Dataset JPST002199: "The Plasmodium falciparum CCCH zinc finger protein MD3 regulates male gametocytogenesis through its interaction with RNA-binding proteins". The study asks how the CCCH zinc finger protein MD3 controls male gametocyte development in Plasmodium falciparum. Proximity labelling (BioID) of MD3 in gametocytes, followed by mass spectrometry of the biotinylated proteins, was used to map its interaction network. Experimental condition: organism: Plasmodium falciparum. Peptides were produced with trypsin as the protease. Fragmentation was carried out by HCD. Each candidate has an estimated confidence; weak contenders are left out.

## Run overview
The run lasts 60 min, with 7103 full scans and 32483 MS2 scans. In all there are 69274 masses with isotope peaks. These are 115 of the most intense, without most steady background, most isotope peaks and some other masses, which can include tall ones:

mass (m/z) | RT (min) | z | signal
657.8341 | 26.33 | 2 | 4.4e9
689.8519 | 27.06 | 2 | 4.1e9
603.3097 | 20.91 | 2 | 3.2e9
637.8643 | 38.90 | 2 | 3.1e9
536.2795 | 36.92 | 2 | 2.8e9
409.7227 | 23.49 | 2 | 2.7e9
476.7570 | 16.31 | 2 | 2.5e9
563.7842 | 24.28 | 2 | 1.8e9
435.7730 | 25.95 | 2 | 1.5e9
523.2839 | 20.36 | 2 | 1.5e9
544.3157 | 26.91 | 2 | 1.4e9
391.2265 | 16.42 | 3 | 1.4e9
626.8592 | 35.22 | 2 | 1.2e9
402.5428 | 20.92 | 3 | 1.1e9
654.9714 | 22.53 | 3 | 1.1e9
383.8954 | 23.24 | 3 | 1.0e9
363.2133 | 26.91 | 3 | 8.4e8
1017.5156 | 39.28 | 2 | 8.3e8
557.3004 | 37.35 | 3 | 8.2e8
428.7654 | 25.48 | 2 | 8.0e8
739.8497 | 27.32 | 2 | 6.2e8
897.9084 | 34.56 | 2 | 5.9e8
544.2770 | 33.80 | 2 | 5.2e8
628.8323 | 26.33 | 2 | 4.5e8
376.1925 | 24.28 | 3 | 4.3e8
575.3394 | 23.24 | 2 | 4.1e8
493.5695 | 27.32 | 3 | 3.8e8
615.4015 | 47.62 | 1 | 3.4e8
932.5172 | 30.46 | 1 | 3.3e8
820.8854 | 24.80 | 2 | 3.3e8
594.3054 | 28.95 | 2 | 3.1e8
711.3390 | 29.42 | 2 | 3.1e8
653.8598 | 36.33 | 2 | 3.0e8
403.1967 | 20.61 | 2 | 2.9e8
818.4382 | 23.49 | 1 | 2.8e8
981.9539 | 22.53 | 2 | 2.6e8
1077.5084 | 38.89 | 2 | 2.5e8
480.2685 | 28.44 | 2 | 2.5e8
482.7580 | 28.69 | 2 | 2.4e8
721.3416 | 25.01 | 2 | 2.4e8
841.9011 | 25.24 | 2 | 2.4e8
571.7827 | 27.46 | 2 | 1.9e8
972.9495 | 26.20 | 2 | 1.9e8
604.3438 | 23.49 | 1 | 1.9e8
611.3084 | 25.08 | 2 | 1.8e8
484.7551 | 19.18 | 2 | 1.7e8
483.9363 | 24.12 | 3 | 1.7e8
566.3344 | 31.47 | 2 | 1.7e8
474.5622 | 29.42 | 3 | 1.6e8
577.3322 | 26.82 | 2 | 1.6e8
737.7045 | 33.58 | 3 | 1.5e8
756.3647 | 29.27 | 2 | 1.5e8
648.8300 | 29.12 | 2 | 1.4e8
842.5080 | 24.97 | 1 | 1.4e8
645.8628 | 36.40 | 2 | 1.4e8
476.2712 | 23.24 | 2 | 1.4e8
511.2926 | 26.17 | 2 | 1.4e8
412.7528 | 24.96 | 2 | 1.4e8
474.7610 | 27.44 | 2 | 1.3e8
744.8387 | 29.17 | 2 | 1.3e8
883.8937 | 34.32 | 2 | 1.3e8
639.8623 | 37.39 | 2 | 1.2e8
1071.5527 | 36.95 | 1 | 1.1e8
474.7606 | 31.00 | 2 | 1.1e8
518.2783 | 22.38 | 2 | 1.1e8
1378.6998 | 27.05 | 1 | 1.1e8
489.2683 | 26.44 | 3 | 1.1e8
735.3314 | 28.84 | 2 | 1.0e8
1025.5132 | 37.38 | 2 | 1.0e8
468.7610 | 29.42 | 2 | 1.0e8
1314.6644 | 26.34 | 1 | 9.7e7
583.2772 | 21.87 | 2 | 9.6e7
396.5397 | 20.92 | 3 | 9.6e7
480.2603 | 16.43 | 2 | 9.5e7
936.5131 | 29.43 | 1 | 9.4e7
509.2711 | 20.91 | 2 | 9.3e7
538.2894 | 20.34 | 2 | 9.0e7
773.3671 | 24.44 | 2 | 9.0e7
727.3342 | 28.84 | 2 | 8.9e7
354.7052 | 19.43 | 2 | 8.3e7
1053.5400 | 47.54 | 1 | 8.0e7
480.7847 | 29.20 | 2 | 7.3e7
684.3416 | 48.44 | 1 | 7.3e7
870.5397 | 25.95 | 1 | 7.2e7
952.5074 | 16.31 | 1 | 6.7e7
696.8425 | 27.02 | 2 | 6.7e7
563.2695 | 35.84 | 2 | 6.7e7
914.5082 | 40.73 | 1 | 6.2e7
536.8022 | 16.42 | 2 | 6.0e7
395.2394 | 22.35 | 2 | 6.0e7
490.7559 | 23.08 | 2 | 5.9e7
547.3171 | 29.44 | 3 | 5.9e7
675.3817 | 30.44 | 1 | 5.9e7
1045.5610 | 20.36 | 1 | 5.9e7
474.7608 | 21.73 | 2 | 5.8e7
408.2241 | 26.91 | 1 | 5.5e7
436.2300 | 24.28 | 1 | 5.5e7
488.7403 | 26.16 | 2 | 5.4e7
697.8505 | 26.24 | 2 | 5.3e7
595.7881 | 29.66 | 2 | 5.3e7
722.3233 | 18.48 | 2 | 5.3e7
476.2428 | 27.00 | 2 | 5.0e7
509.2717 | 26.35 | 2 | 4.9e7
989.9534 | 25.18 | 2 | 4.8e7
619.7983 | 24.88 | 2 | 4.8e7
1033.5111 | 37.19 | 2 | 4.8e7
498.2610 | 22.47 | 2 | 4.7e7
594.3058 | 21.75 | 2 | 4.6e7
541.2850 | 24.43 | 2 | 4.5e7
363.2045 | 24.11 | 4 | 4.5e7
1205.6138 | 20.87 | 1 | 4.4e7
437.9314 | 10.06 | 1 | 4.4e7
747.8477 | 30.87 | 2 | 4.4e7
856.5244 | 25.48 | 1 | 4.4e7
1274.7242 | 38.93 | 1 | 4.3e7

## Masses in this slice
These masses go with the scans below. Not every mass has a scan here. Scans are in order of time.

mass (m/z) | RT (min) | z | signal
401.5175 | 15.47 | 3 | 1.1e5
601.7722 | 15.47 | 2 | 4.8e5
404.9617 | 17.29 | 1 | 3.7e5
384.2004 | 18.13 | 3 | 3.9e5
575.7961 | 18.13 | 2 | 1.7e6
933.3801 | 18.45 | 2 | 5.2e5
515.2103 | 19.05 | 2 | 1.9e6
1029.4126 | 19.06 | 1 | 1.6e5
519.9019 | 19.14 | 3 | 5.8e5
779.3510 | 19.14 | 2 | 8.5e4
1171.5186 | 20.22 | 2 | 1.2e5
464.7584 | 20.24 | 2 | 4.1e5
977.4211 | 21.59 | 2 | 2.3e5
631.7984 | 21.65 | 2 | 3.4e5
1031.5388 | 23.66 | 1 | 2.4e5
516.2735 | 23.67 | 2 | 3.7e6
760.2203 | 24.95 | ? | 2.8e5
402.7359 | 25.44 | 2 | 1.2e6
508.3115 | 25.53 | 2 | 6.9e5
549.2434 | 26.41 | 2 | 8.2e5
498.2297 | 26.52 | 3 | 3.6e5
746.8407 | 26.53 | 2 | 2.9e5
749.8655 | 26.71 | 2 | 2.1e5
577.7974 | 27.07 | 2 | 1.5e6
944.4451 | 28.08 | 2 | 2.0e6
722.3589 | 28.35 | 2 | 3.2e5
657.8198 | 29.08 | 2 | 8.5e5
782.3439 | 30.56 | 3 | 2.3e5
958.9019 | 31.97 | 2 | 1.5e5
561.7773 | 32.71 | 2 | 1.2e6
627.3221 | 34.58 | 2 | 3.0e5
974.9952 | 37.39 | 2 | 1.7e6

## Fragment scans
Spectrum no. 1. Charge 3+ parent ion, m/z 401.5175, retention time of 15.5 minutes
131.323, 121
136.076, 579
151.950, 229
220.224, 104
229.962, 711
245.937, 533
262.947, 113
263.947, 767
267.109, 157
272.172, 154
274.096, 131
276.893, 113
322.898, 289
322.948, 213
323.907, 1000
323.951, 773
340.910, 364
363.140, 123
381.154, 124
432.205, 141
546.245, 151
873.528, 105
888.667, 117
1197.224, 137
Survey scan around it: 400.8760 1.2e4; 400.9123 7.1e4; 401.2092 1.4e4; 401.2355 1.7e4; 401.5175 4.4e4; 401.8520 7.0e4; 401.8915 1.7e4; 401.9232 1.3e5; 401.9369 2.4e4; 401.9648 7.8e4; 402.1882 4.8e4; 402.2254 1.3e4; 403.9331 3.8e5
Labelled peaks: 136.076 [immonium Y], 267.109 [b2], 272.172 [y2], 363.140 [b3-H2O], 381.154 [b3], 432.205 [y3], 546.245 [y4]
Peptide call: EHNIYNC(+57.02)PR 99%

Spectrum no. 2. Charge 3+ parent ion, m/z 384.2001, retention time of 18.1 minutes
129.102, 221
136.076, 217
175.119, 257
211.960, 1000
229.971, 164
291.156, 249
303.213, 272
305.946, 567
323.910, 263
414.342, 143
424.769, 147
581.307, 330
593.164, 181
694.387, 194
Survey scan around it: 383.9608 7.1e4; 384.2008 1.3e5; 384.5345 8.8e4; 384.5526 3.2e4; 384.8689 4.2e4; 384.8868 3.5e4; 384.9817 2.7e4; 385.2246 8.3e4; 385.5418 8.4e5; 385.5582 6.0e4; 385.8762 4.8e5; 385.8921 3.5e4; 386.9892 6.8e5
Labelled peaks: 136.076 [immonium Y], 175.119 [y1], 291.156 [y4++], 303.213 [y2], 581.307 [y4], 694.387 [y5]
Peptide call: NNDIIYDKR 99%

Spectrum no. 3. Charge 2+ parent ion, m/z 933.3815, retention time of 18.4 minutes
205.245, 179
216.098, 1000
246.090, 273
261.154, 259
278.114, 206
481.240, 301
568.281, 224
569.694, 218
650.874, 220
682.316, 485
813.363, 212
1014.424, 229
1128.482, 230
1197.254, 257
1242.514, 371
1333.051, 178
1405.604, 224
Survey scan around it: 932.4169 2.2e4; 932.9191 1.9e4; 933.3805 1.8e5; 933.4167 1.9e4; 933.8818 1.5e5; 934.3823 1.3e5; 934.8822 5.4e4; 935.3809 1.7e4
Labelled peaks: 216.098 [b2], 246.090 [int NM], 261.154 [y2], 278.114 [int NY], 481.240 [y4], 568.281 [y5], 682.316 [y6], 813.363 [y7], 1014.424 [y9], 1128.482 [y10], 1242.514 [y11], 1405.604 [y12]
Peptide call: TNMNYNNSNMNSGYNK 99%

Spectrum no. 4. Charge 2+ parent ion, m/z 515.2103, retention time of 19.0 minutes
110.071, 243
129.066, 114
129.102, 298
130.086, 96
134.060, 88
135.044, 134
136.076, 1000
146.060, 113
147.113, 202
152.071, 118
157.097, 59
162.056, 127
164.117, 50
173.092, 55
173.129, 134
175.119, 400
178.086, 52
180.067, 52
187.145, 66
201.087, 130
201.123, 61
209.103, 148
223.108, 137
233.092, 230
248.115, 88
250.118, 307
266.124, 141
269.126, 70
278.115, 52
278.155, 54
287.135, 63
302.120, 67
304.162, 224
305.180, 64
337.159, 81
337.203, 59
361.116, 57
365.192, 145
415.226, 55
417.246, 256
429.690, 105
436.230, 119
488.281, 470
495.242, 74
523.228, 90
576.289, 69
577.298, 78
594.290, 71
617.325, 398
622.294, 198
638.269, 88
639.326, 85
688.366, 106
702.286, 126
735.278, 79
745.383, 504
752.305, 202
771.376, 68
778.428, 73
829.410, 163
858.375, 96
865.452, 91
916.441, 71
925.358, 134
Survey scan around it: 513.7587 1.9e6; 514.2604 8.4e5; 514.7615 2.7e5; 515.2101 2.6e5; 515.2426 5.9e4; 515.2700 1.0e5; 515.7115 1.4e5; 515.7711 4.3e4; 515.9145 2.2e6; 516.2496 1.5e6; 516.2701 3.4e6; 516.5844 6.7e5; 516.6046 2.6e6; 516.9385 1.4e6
Labelled peaks: 129.102 [y1-H2O], 130.086 [y1-NH3], 136.076 [immonium Y], 147.113 [y1], 250.118 [a2], 278.115 [b2], 278.155 [y2], 638.269 [y5], 735.278 [y6-NH3], 752.305 [y6]
Peptide call: NYNMDNMK 95%

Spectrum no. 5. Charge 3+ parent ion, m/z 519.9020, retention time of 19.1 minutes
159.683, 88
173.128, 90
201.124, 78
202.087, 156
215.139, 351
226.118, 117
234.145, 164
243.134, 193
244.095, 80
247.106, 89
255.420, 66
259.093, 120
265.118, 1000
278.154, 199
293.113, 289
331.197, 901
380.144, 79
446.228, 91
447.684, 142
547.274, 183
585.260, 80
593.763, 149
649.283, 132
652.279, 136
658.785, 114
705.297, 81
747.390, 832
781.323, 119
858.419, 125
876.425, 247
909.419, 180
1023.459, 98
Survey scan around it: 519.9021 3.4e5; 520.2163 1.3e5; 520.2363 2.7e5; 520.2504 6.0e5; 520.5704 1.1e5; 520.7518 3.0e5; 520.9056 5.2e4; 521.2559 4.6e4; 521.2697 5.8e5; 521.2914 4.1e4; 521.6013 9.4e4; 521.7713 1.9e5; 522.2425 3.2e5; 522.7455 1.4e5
Labelled peaks: 215.139 [a2], 243.134 [b2], 278.154 [y2], 593.763 [y9++], 649.283 [b5], 652.279 [y5], 781.323 [y6], 909.419 [y7], 1023.459 [y8]
Peptide call: IEEYNKENEMMK 99%

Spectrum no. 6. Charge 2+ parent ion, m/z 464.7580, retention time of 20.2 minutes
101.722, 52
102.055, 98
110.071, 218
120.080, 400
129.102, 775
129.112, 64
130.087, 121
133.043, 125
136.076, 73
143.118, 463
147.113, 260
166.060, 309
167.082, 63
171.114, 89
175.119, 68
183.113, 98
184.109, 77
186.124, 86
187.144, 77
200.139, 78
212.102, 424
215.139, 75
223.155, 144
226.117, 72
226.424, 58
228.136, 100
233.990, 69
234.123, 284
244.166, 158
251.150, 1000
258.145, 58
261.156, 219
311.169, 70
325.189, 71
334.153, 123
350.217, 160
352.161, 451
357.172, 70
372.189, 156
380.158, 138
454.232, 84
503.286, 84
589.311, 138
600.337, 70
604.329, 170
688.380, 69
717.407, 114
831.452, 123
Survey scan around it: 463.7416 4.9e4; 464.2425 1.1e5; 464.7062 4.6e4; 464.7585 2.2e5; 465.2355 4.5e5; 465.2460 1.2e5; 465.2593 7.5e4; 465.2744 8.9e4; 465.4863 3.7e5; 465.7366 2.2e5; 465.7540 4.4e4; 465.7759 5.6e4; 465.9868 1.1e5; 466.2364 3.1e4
Labelled peaks: 102.055 [immonium E], 129.102 [y1-H2O], 130.087 [y1-NH3], 147.113 [y1], 184.109 [a2], 212.102 [b2], 261.156 [y2], 325.189 [b3], 372.189 [y3-H2O], 503.286 [y4], 604.329 [y5], 717.407 [y6], 831.452 [y7]
Peptide call: PNITIENK 99%

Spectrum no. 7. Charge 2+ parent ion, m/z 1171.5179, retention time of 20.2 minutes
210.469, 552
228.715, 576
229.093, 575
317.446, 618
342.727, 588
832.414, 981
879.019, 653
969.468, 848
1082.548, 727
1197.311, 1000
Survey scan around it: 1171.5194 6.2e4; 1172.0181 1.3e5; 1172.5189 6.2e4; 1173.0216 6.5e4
Labelled peaks: 229.093 [b2], 832.414 [y8], 969.468 [y9], 1082.548 [y10]
Peptide call: NNTNSYSNDSYLHAQSGDVQK 60%

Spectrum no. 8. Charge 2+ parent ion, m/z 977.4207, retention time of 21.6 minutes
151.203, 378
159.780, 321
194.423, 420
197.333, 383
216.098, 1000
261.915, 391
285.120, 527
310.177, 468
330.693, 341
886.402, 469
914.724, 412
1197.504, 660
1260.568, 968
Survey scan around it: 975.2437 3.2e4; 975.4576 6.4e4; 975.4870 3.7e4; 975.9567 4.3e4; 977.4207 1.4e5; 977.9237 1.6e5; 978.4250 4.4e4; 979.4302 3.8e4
Labelled peaks: 216.098 [b2], 285.120 [b3-H2O], 310.177 [y2], 886.402 [y7], 1260.568 [y10]
Peptide call: NTSYNNPYNNNANYYK 90%

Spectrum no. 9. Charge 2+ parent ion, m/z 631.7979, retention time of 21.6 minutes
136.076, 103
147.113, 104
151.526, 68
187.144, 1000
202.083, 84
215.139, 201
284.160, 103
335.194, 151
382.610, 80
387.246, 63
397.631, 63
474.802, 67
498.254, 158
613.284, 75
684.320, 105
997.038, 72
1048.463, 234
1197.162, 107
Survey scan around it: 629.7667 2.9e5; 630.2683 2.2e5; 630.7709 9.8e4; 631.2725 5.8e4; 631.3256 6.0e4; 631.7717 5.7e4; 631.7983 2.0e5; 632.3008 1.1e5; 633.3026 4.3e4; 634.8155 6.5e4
Labelled peaks: 136.076 [immonium Y], 147.113 [y1], 187.144 [a2], 202.083 [int SN], 215.139 [b2], 284.160 [b3-H2O], 335.194 [y3], 498.254 [y4], 613.284 [y5], 684.320 [y6], 1048.463 [y9]
Peptide call: TLSNYADYSTK 99%

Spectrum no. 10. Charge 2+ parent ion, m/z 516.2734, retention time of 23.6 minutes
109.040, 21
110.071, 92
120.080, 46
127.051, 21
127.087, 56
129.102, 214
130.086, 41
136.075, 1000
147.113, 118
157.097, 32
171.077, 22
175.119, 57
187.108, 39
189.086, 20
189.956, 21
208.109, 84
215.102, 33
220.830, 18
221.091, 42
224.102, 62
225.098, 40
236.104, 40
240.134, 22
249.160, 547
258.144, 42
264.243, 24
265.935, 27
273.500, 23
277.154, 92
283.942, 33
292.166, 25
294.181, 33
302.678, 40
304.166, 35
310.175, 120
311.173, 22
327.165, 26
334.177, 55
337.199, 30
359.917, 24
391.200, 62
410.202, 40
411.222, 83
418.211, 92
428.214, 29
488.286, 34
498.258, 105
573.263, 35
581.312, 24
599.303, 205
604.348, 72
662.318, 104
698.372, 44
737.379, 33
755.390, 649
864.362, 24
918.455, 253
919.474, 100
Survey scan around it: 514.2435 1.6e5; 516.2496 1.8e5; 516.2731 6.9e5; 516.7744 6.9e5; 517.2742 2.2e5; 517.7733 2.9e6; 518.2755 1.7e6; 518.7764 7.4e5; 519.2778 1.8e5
Labelled peaks: 129.102 [y1-H2O], 130.086 [y1-NH3], 136.075 [immonium Y], 147.113 [y1], 157.097 [int GV], 171.077 [int TS-H2O], 189.086 [int TS], 221.091 [int YG], 240.134 [int GVT-H2O], 249.160 [a2], 258.144 [int GVT], 277.154 [b2], 292.166 [y2-H2O], 310.175 [y2], 334.177 [b3], 411.222 [y3], 498.258 [y4], 599.303 [y5], 698.372 [y6], 737.379 [y7-H2O], 755.390 [y7], 918.455 [y8]
Peptide call: LYGVTSTYK 99%

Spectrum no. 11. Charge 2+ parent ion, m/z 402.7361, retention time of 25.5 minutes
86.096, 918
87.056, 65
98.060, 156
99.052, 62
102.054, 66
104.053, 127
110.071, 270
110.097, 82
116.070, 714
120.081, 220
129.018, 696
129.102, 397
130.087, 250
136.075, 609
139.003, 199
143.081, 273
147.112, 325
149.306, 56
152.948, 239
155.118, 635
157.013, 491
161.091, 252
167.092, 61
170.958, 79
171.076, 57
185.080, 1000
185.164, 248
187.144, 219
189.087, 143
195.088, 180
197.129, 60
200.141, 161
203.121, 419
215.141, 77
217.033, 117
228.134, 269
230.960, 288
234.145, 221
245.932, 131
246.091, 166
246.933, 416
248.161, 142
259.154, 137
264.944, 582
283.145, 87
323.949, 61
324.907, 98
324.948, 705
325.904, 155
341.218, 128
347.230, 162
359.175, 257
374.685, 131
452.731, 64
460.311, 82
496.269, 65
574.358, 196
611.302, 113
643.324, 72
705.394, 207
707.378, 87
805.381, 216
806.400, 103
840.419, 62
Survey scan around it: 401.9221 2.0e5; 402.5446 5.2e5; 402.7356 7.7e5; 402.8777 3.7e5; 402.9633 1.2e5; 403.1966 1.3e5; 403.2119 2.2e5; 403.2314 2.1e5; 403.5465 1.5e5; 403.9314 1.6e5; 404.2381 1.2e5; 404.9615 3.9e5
Labelled peaks: 86.096 [immonium L/I], 87.056 [immonium N], 104.053 [immonium M], 129.102 [y1-H2O], 130.087 [y1-NH3], 147.112 [y1], 203.121 [a2], 234.145 [y2], 347.230 [y3], 460.311 [y4], 574.358 [y5], 705.394 [y6]
Peptide call: VMNLISK 90%

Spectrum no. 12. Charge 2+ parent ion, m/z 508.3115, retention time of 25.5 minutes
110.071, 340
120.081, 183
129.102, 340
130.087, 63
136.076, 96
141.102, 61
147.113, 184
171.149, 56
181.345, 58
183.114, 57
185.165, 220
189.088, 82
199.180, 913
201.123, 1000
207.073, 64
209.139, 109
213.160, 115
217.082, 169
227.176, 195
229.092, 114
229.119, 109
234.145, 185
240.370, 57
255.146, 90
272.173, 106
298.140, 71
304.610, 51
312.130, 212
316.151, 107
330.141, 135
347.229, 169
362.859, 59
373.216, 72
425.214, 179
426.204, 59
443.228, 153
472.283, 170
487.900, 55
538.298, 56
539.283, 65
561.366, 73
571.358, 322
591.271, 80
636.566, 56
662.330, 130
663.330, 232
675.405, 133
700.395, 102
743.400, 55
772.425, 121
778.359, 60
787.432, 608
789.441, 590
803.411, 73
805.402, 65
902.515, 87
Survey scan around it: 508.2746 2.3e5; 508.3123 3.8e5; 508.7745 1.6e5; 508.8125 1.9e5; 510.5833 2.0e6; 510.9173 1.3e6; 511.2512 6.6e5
Labelled peaks: 129.102 [y1-H2O], 130.087 [y1-NH3], 147.113 [y1], 199.180 [a2], 227.176 [b2], 234.145 [y2], 312.130 [int NNT-H2O], 330.141 [int NNT], 347.229 [y3], 443.228 [int INNT], 538.298 [b5-H2O], 539.283 [b5-NH3], 561.366 [y5], 675.405 [y6], 772.425 [y7-NH3], 789.441 [y7]
Peptide call: LINNTIISK 98%
Further peaks fit a co-eluting peptide: DISEVVTPR/2 at m/z 508.27, with 229.119 [b2], 272.173 [y2], 316.151 [b3], 571.358 [y5], 700.395 [y6], 787.432 [y7]

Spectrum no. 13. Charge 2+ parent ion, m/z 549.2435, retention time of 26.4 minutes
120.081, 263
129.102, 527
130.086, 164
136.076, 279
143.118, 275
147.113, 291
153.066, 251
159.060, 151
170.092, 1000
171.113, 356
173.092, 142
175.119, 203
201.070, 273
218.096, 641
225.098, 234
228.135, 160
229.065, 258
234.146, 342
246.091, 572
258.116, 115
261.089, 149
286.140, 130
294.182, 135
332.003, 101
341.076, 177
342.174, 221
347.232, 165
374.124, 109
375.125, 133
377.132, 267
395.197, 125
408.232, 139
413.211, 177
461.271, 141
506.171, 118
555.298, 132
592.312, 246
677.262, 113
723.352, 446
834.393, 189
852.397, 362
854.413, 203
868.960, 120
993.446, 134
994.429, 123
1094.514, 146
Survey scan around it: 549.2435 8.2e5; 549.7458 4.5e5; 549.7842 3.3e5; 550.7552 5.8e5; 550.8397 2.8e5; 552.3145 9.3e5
Labelled peaks: 129.102 [y1-H2O], 130.086 [y1-NH3], 147.113 [y1], 218.096 [a2], 229.065 [b2-NH3], 234.146 [y2], 246.091 [b2], 347.232 [y3], 377.132 [int MMN], 461.271 [y4], 506.171 [b4], 592.312 [y5], 723.352 [y6], 834.393 [y7-H2O], 852.397 [y7]
Peptide call: NMEMMNISK 99%

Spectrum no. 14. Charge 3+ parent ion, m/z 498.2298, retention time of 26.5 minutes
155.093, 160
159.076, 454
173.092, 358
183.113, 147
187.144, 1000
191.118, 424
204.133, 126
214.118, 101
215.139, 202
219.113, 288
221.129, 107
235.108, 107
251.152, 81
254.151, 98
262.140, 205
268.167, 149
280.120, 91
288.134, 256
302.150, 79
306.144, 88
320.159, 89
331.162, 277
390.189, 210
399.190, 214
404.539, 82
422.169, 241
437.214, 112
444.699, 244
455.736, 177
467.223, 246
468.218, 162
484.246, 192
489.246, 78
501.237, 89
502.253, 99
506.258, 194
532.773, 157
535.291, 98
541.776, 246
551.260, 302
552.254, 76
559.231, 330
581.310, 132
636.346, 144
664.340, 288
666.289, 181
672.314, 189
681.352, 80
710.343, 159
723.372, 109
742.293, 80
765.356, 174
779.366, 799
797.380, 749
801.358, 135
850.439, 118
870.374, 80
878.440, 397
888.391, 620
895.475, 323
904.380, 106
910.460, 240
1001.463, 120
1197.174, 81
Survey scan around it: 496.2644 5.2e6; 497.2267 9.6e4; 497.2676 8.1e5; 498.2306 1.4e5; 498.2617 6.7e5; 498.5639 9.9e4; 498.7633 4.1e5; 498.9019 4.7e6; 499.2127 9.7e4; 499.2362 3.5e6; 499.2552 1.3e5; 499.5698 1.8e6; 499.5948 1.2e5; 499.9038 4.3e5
Labelled peaks: 159.076 [b2], 262.140 [y2], 280.120 [y4++], 288.134 [b3-H2O], 302.150 [int TFA-H2O], 306.144 [b3], 320.159 [int TFA], 422.169 [y3], 444.699 [y7++], 467.223 [int SELH], 501.237 [y8++], 559.231 [y4], 672.314 [y5], 801.358 [y6], 870.374 [y7-H2O], 888.391 [y7], 1001.463 [y8]
Peptide call: GTFADLSELHC(+57.02)DK 99%

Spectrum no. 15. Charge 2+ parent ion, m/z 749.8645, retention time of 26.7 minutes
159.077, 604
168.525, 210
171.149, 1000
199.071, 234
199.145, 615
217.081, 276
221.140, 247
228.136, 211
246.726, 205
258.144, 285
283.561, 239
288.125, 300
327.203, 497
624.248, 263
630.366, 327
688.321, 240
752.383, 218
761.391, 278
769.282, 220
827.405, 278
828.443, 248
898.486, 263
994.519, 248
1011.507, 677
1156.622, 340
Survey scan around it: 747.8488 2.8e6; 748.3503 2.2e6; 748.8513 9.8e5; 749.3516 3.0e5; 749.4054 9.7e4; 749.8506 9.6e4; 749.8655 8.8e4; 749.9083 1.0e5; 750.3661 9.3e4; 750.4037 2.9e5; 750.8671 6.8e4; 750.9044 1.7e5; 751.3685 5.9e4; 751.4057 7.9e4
Labelled peaks: 159.077 [b2], 258.144 [y2-NH3], 630.366 [y5], 761.391 [y6], 1011.507 [y8]
Peptide call: TGESLSYMNQIQK 90%

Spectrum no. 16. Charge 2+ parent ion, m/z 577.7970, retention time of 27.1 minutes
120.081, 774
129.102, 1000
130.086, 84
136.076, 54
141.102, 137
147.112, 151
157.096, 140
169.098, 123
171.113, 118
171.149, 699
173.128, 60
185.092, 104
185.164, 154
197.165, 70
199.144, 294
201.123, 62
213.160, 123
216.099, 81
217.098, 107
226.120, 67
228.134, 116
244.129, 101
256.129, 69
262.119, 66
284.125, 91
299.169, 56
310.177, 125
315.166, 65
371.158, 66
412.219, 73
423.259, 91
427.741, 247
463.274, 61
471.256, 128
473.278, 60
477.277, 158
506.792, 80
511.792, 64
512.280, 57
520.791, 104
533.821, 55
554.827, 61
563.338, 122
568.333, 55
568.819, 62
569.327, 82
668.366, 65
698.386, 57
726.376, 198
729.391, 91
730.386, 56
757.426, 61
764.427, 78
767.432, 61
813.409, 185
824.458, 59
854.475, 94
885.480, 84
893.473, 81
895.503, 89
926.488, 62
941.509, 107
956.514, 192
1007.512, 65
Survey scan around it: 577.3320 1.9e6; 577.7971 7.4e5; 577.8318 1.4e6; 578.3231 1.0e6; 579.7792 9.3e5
Labelled peaks: 120.081 [immonium F], 129.102 [y1-H2O], 130.086 [y1-NH3], 136.076 [immonium Y], 147.112 [y1], 262.119 [b2], 310.177 [y2], 423.259 [y3], 764.427 [y6], 893.473 [y7], 1007.512 [y8]
Peptide call: FNENNILYK 99%

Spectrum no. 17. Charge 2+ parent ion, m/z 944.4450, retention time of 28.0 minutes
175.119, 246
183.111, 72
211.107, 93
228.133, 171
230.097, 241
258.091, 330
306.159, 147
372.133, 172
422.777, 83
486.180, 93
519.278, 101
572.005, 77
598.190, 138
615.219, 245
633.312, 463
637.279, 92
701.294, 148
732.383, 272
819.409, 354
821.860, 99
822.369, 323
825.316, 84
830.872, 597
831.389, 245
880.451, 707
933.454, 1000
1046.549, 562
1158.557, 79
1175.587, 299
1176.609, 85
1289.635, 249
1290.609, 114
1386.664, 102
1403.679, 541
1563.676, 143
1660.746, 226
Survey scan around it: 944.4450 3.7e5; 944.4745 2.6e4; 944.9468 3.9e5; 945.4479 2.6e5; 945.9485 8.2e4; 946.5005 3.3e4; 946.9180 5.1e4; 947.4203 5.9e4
Labelled peaks: 175.119 [y1], 211.107 [b2-NH3], 228.133 [b2], 230.097 [int PC(+57.02)-CO], 258.091 [int PC(+57.02)], 306.159 [y2], 372.133 [int NPC(+57.02)], 519.278 [y4], 615.219 [int PC(+57.02)NNE], 633.312 [y5], 732.383 [y6], 819.409 [y7], 821.860 [y14-H2O++], 822.369 [y14-NH3++], 825.316 [b7-NH3], 830.872 [y14++], 933.454 [y8], 1046.549 [y9], 1158.557 [y10-NH3], 1175.587 [y10], 1289.635 [y11], 1386.664 [y12-NH3], 1403.679 [y12], 1563.676 [y13], 1660.746 [y14]
Peptide call: LNPC(+57.02)NNEINSVNNVMR 99%

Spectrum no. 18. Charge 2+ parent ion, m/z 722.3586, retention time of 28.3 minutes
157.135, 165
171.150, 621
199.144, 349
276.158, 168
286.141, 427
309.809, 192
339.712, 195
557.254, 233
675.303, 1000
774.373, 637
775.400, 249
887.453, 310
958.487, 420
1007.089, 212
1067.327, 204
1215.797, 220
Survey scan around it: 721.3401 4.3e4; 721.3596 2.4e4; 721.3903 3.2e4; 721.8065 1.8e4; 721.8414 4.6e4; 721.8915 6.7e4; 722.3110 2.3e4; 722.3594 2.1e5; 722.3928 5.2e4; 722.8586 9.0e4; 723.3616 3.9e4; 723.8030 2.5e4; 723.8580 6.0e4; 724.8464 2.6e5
Labelled peaks: 276.158 [y2], 286.141 [b3], 557.254 [b6], 675.303 [y6], 774.373 [y7], 887.453 [y8], 958.487 [y9]
Peptide call: GDIAEALVGNNNEK 90%

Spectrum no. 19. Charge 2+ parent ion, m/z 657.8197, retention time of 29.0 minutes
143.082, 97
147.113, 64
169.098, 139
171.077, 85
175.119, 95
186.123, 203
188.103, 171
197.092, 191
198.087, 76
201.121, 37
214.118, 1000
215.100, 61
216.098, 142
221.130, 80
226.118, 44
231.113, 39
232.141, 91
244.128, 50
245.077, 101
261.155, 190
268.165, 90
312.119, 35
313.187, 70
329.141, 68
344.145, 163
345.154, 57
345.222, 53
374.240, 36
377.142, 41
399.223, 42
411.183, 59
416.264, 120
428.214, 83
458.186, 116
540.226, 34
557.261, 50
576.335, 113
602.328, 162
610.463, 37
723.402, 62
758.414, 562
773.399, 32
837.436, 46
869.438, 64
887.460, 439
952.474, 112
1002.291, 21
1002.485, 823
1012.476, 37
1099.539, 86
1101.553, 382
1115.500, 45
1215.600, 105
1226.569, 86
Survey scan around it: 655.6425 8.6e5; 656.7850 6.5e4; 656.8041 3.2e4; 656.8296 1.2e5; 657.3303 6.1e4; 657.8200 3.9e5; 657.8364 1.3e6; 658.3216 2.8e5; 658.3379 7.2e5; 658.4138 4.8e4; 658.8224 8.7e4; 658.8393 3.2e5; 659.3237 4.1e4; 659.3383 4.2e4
Labelled peaks: 147.113 [y1], 188.103 [a2], 198.087 [b2-H2O], 216.098 [b2], 244.128 [y2-NH3], 261.155 [y2], 345.154 [b3-H2O], 374.240 [y3], 576.335 [y5], 723.402 [y6], 952.474 [y8], 1099.539 [y9]
Peptide call: NTFDNFTTINK 99%
Further peaks fit a co-eluting peptide: VNVDEVGGEALGR/2 at m/z 657.84, with 175.119 [y1], 214.118 [b2], 232.141 [y2], 313.187 [b3], 345.222 [y3], 416.264 [y4], 428.214 [b4], 602.328 [y6], 758.414 [y8], 887.460 [y9], 1002.485 [y10], 1101.553 [y11], 1215.600 [y12]

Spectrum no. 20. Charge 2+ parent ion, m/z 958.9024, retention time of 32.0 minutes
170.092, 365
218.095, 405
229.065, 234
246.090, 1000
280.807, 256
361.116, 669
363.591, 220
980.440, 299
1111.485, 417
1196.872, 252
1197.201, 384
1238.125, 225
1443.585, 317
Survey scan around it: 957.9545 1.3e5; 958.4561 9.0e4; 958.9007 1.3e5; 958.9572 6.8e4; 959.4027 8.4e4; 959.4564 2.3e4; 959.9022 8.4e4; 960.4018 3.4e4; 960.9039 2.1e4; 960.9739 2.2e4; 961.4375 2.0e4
Labelled peaks: 218.095 [a2], 229.065 [b2-NH3], 246.090 [b2], 361.116 [b3], 980.440 [y8], 1111.485 [y9], 1443.585 [y12]
Peptide call: NMDISNMMNNNENFTK 90%

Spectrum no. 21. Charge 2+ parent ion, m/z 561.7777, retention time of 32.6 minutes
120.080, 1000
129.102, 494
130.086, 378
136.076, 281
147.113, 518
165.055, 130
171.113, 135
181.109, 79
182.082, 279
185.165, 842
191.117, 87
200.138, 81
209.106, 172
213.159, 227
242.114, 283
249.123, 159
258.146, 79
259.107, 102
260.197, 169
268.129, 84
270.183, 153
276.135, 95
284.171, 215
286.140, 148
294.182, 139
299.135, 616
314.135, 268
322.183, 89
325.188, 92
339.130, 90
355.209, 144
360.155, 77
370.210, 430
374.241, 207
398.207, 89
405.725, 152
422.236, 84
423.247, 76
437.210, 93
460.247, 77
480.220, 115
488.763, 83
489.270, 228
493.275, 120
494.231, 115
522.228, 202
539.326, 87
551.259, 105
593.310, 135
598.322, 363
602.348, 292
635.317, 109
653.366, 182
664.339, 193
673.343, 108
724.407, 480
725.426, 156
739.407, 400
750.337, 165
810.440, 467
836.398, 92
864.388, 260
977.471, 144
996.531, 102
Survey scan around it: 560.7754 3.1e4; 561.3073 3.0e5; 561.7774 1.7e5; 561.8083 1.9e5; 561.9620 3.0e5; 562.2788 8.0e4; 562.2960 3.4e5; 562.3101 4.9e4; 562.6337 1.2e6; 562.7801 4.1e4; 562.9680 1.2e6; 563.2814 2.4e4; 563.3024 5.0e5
Labelled peaks: none
Peptide call: unassigned

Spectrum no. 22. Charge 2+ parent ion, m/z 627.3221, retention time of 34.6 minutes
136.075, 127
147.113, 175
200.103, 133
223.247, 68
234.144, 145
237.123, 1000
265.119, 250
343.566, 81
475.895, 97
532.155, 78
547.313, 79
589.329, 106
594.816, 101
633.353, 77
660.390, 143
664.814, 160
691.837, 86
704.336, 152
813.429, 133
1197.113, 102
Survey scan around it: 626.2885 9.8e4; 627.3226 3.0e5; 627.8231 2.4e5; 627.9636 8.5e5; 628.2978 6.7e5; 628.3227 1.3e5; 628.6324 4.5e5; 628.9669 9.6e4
Labelled peaks: none
Peptide call: unknown

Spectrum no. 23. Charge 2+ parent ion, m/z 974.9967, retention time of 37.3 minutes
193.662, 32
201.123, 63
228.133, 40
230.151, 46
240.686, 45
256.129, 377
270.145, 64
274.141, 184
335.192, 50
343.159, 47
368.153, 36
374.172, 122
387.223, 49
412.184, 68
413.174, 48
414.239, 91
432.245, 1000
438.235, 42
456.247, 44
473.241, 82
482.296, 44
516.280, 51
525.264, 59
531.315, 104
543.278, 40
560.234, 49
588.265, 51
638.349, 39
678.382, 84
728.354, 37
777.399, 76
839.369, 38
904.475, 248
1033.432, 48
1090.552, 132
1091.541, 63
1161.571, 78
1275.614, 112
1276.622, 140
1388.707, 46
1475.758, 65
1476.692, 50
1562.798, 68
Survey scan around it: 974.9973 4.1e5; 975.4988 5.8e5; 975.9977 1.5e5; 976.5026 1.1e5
Labelled peaks: 201.123 [int LS], 228.133 [int LN], 230.151 [y2-H2O], 256.129 [b3-H2O], 274.141 [b3], 335.192 [y3], 374.172 [int PEF], 387.223 [b4], 414.239 [y4-H2O], 432.245 [y4], 456.247 [b5-H2O], 473.241 [int PEFV], 531.315 [y5], 543.278 [b6-H2O], 678.382 [y6], 904.475 [y8], 1090.552 [y10], 1161.571 [y11], 1275.614 [y12], 1276.622 [y12 isotope], 1388.707 [y13], 1475.758 [y14], 1562.798 [y15]
Peptide call: SSVLSSLNADAPEFVPSTK 99%

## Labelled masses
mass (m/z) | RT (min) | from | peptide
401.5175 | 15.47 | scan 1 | EHNIYNC(+57.02)PR
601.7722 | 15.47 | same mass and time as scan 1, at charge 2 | EHNIYNC(+57.02)PR
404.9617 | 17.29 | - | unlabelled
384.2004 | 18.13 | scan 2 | NNDIIYDKR
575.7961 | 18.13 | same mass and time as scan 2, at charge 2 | NNDIIYDKR
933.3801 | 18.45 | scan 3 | TNMNYNNSNMNSGYNK
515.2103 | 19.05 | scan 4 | NYNMDNMK
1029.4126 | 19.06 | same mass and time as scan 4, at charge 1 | NYNMDNMK
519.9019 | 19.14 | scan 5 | IEEYNKENEMMK
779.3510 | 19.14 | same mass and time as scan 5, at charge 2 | IEEYNKENEMMK
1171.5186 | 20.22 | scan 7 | NNTNSYSNDSYLHAQSGDVQK (uncertain)
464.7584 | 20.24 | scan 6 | PNITIENK
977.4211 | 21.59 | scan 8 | NTSYNNPYNNNANYYK
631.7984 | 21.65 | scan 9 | TLSNYADYSTK
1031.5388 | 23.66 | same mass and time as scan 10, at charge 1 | LYGVTSTYK
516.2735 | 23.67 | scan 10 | LYGVTSTYK
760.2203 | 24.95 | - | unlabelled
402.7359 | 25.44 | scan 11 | VMNLISK
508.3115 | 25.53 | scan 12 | LINNTIISK
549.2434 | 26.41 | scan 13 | NMEMMNISK
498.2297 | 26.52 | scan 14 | GTFADLSELHC(+57.02)DK
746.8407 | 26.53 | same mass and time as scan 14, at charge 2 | GTFADLSELHC(+57.02)DK
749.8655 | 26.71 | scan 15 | TGESLSYMNQIQK
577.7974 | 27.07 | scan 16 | FNENNILYK
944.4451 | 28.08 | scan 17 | LNPC(+57.02)NNEINSVNNVMR
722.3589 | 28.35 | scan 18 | GDIAEALVGNNNEK
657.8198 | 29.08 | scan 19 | NTFDNFTTINK
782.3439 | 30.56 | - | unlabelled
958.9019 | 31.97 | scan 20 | NMDISNMMNNNENFTK
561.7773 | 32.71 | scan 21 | unlabelled
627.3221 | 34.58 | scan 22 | unlabelled
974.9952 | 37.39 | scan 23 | SSVLSSLNADAPEFVPSTK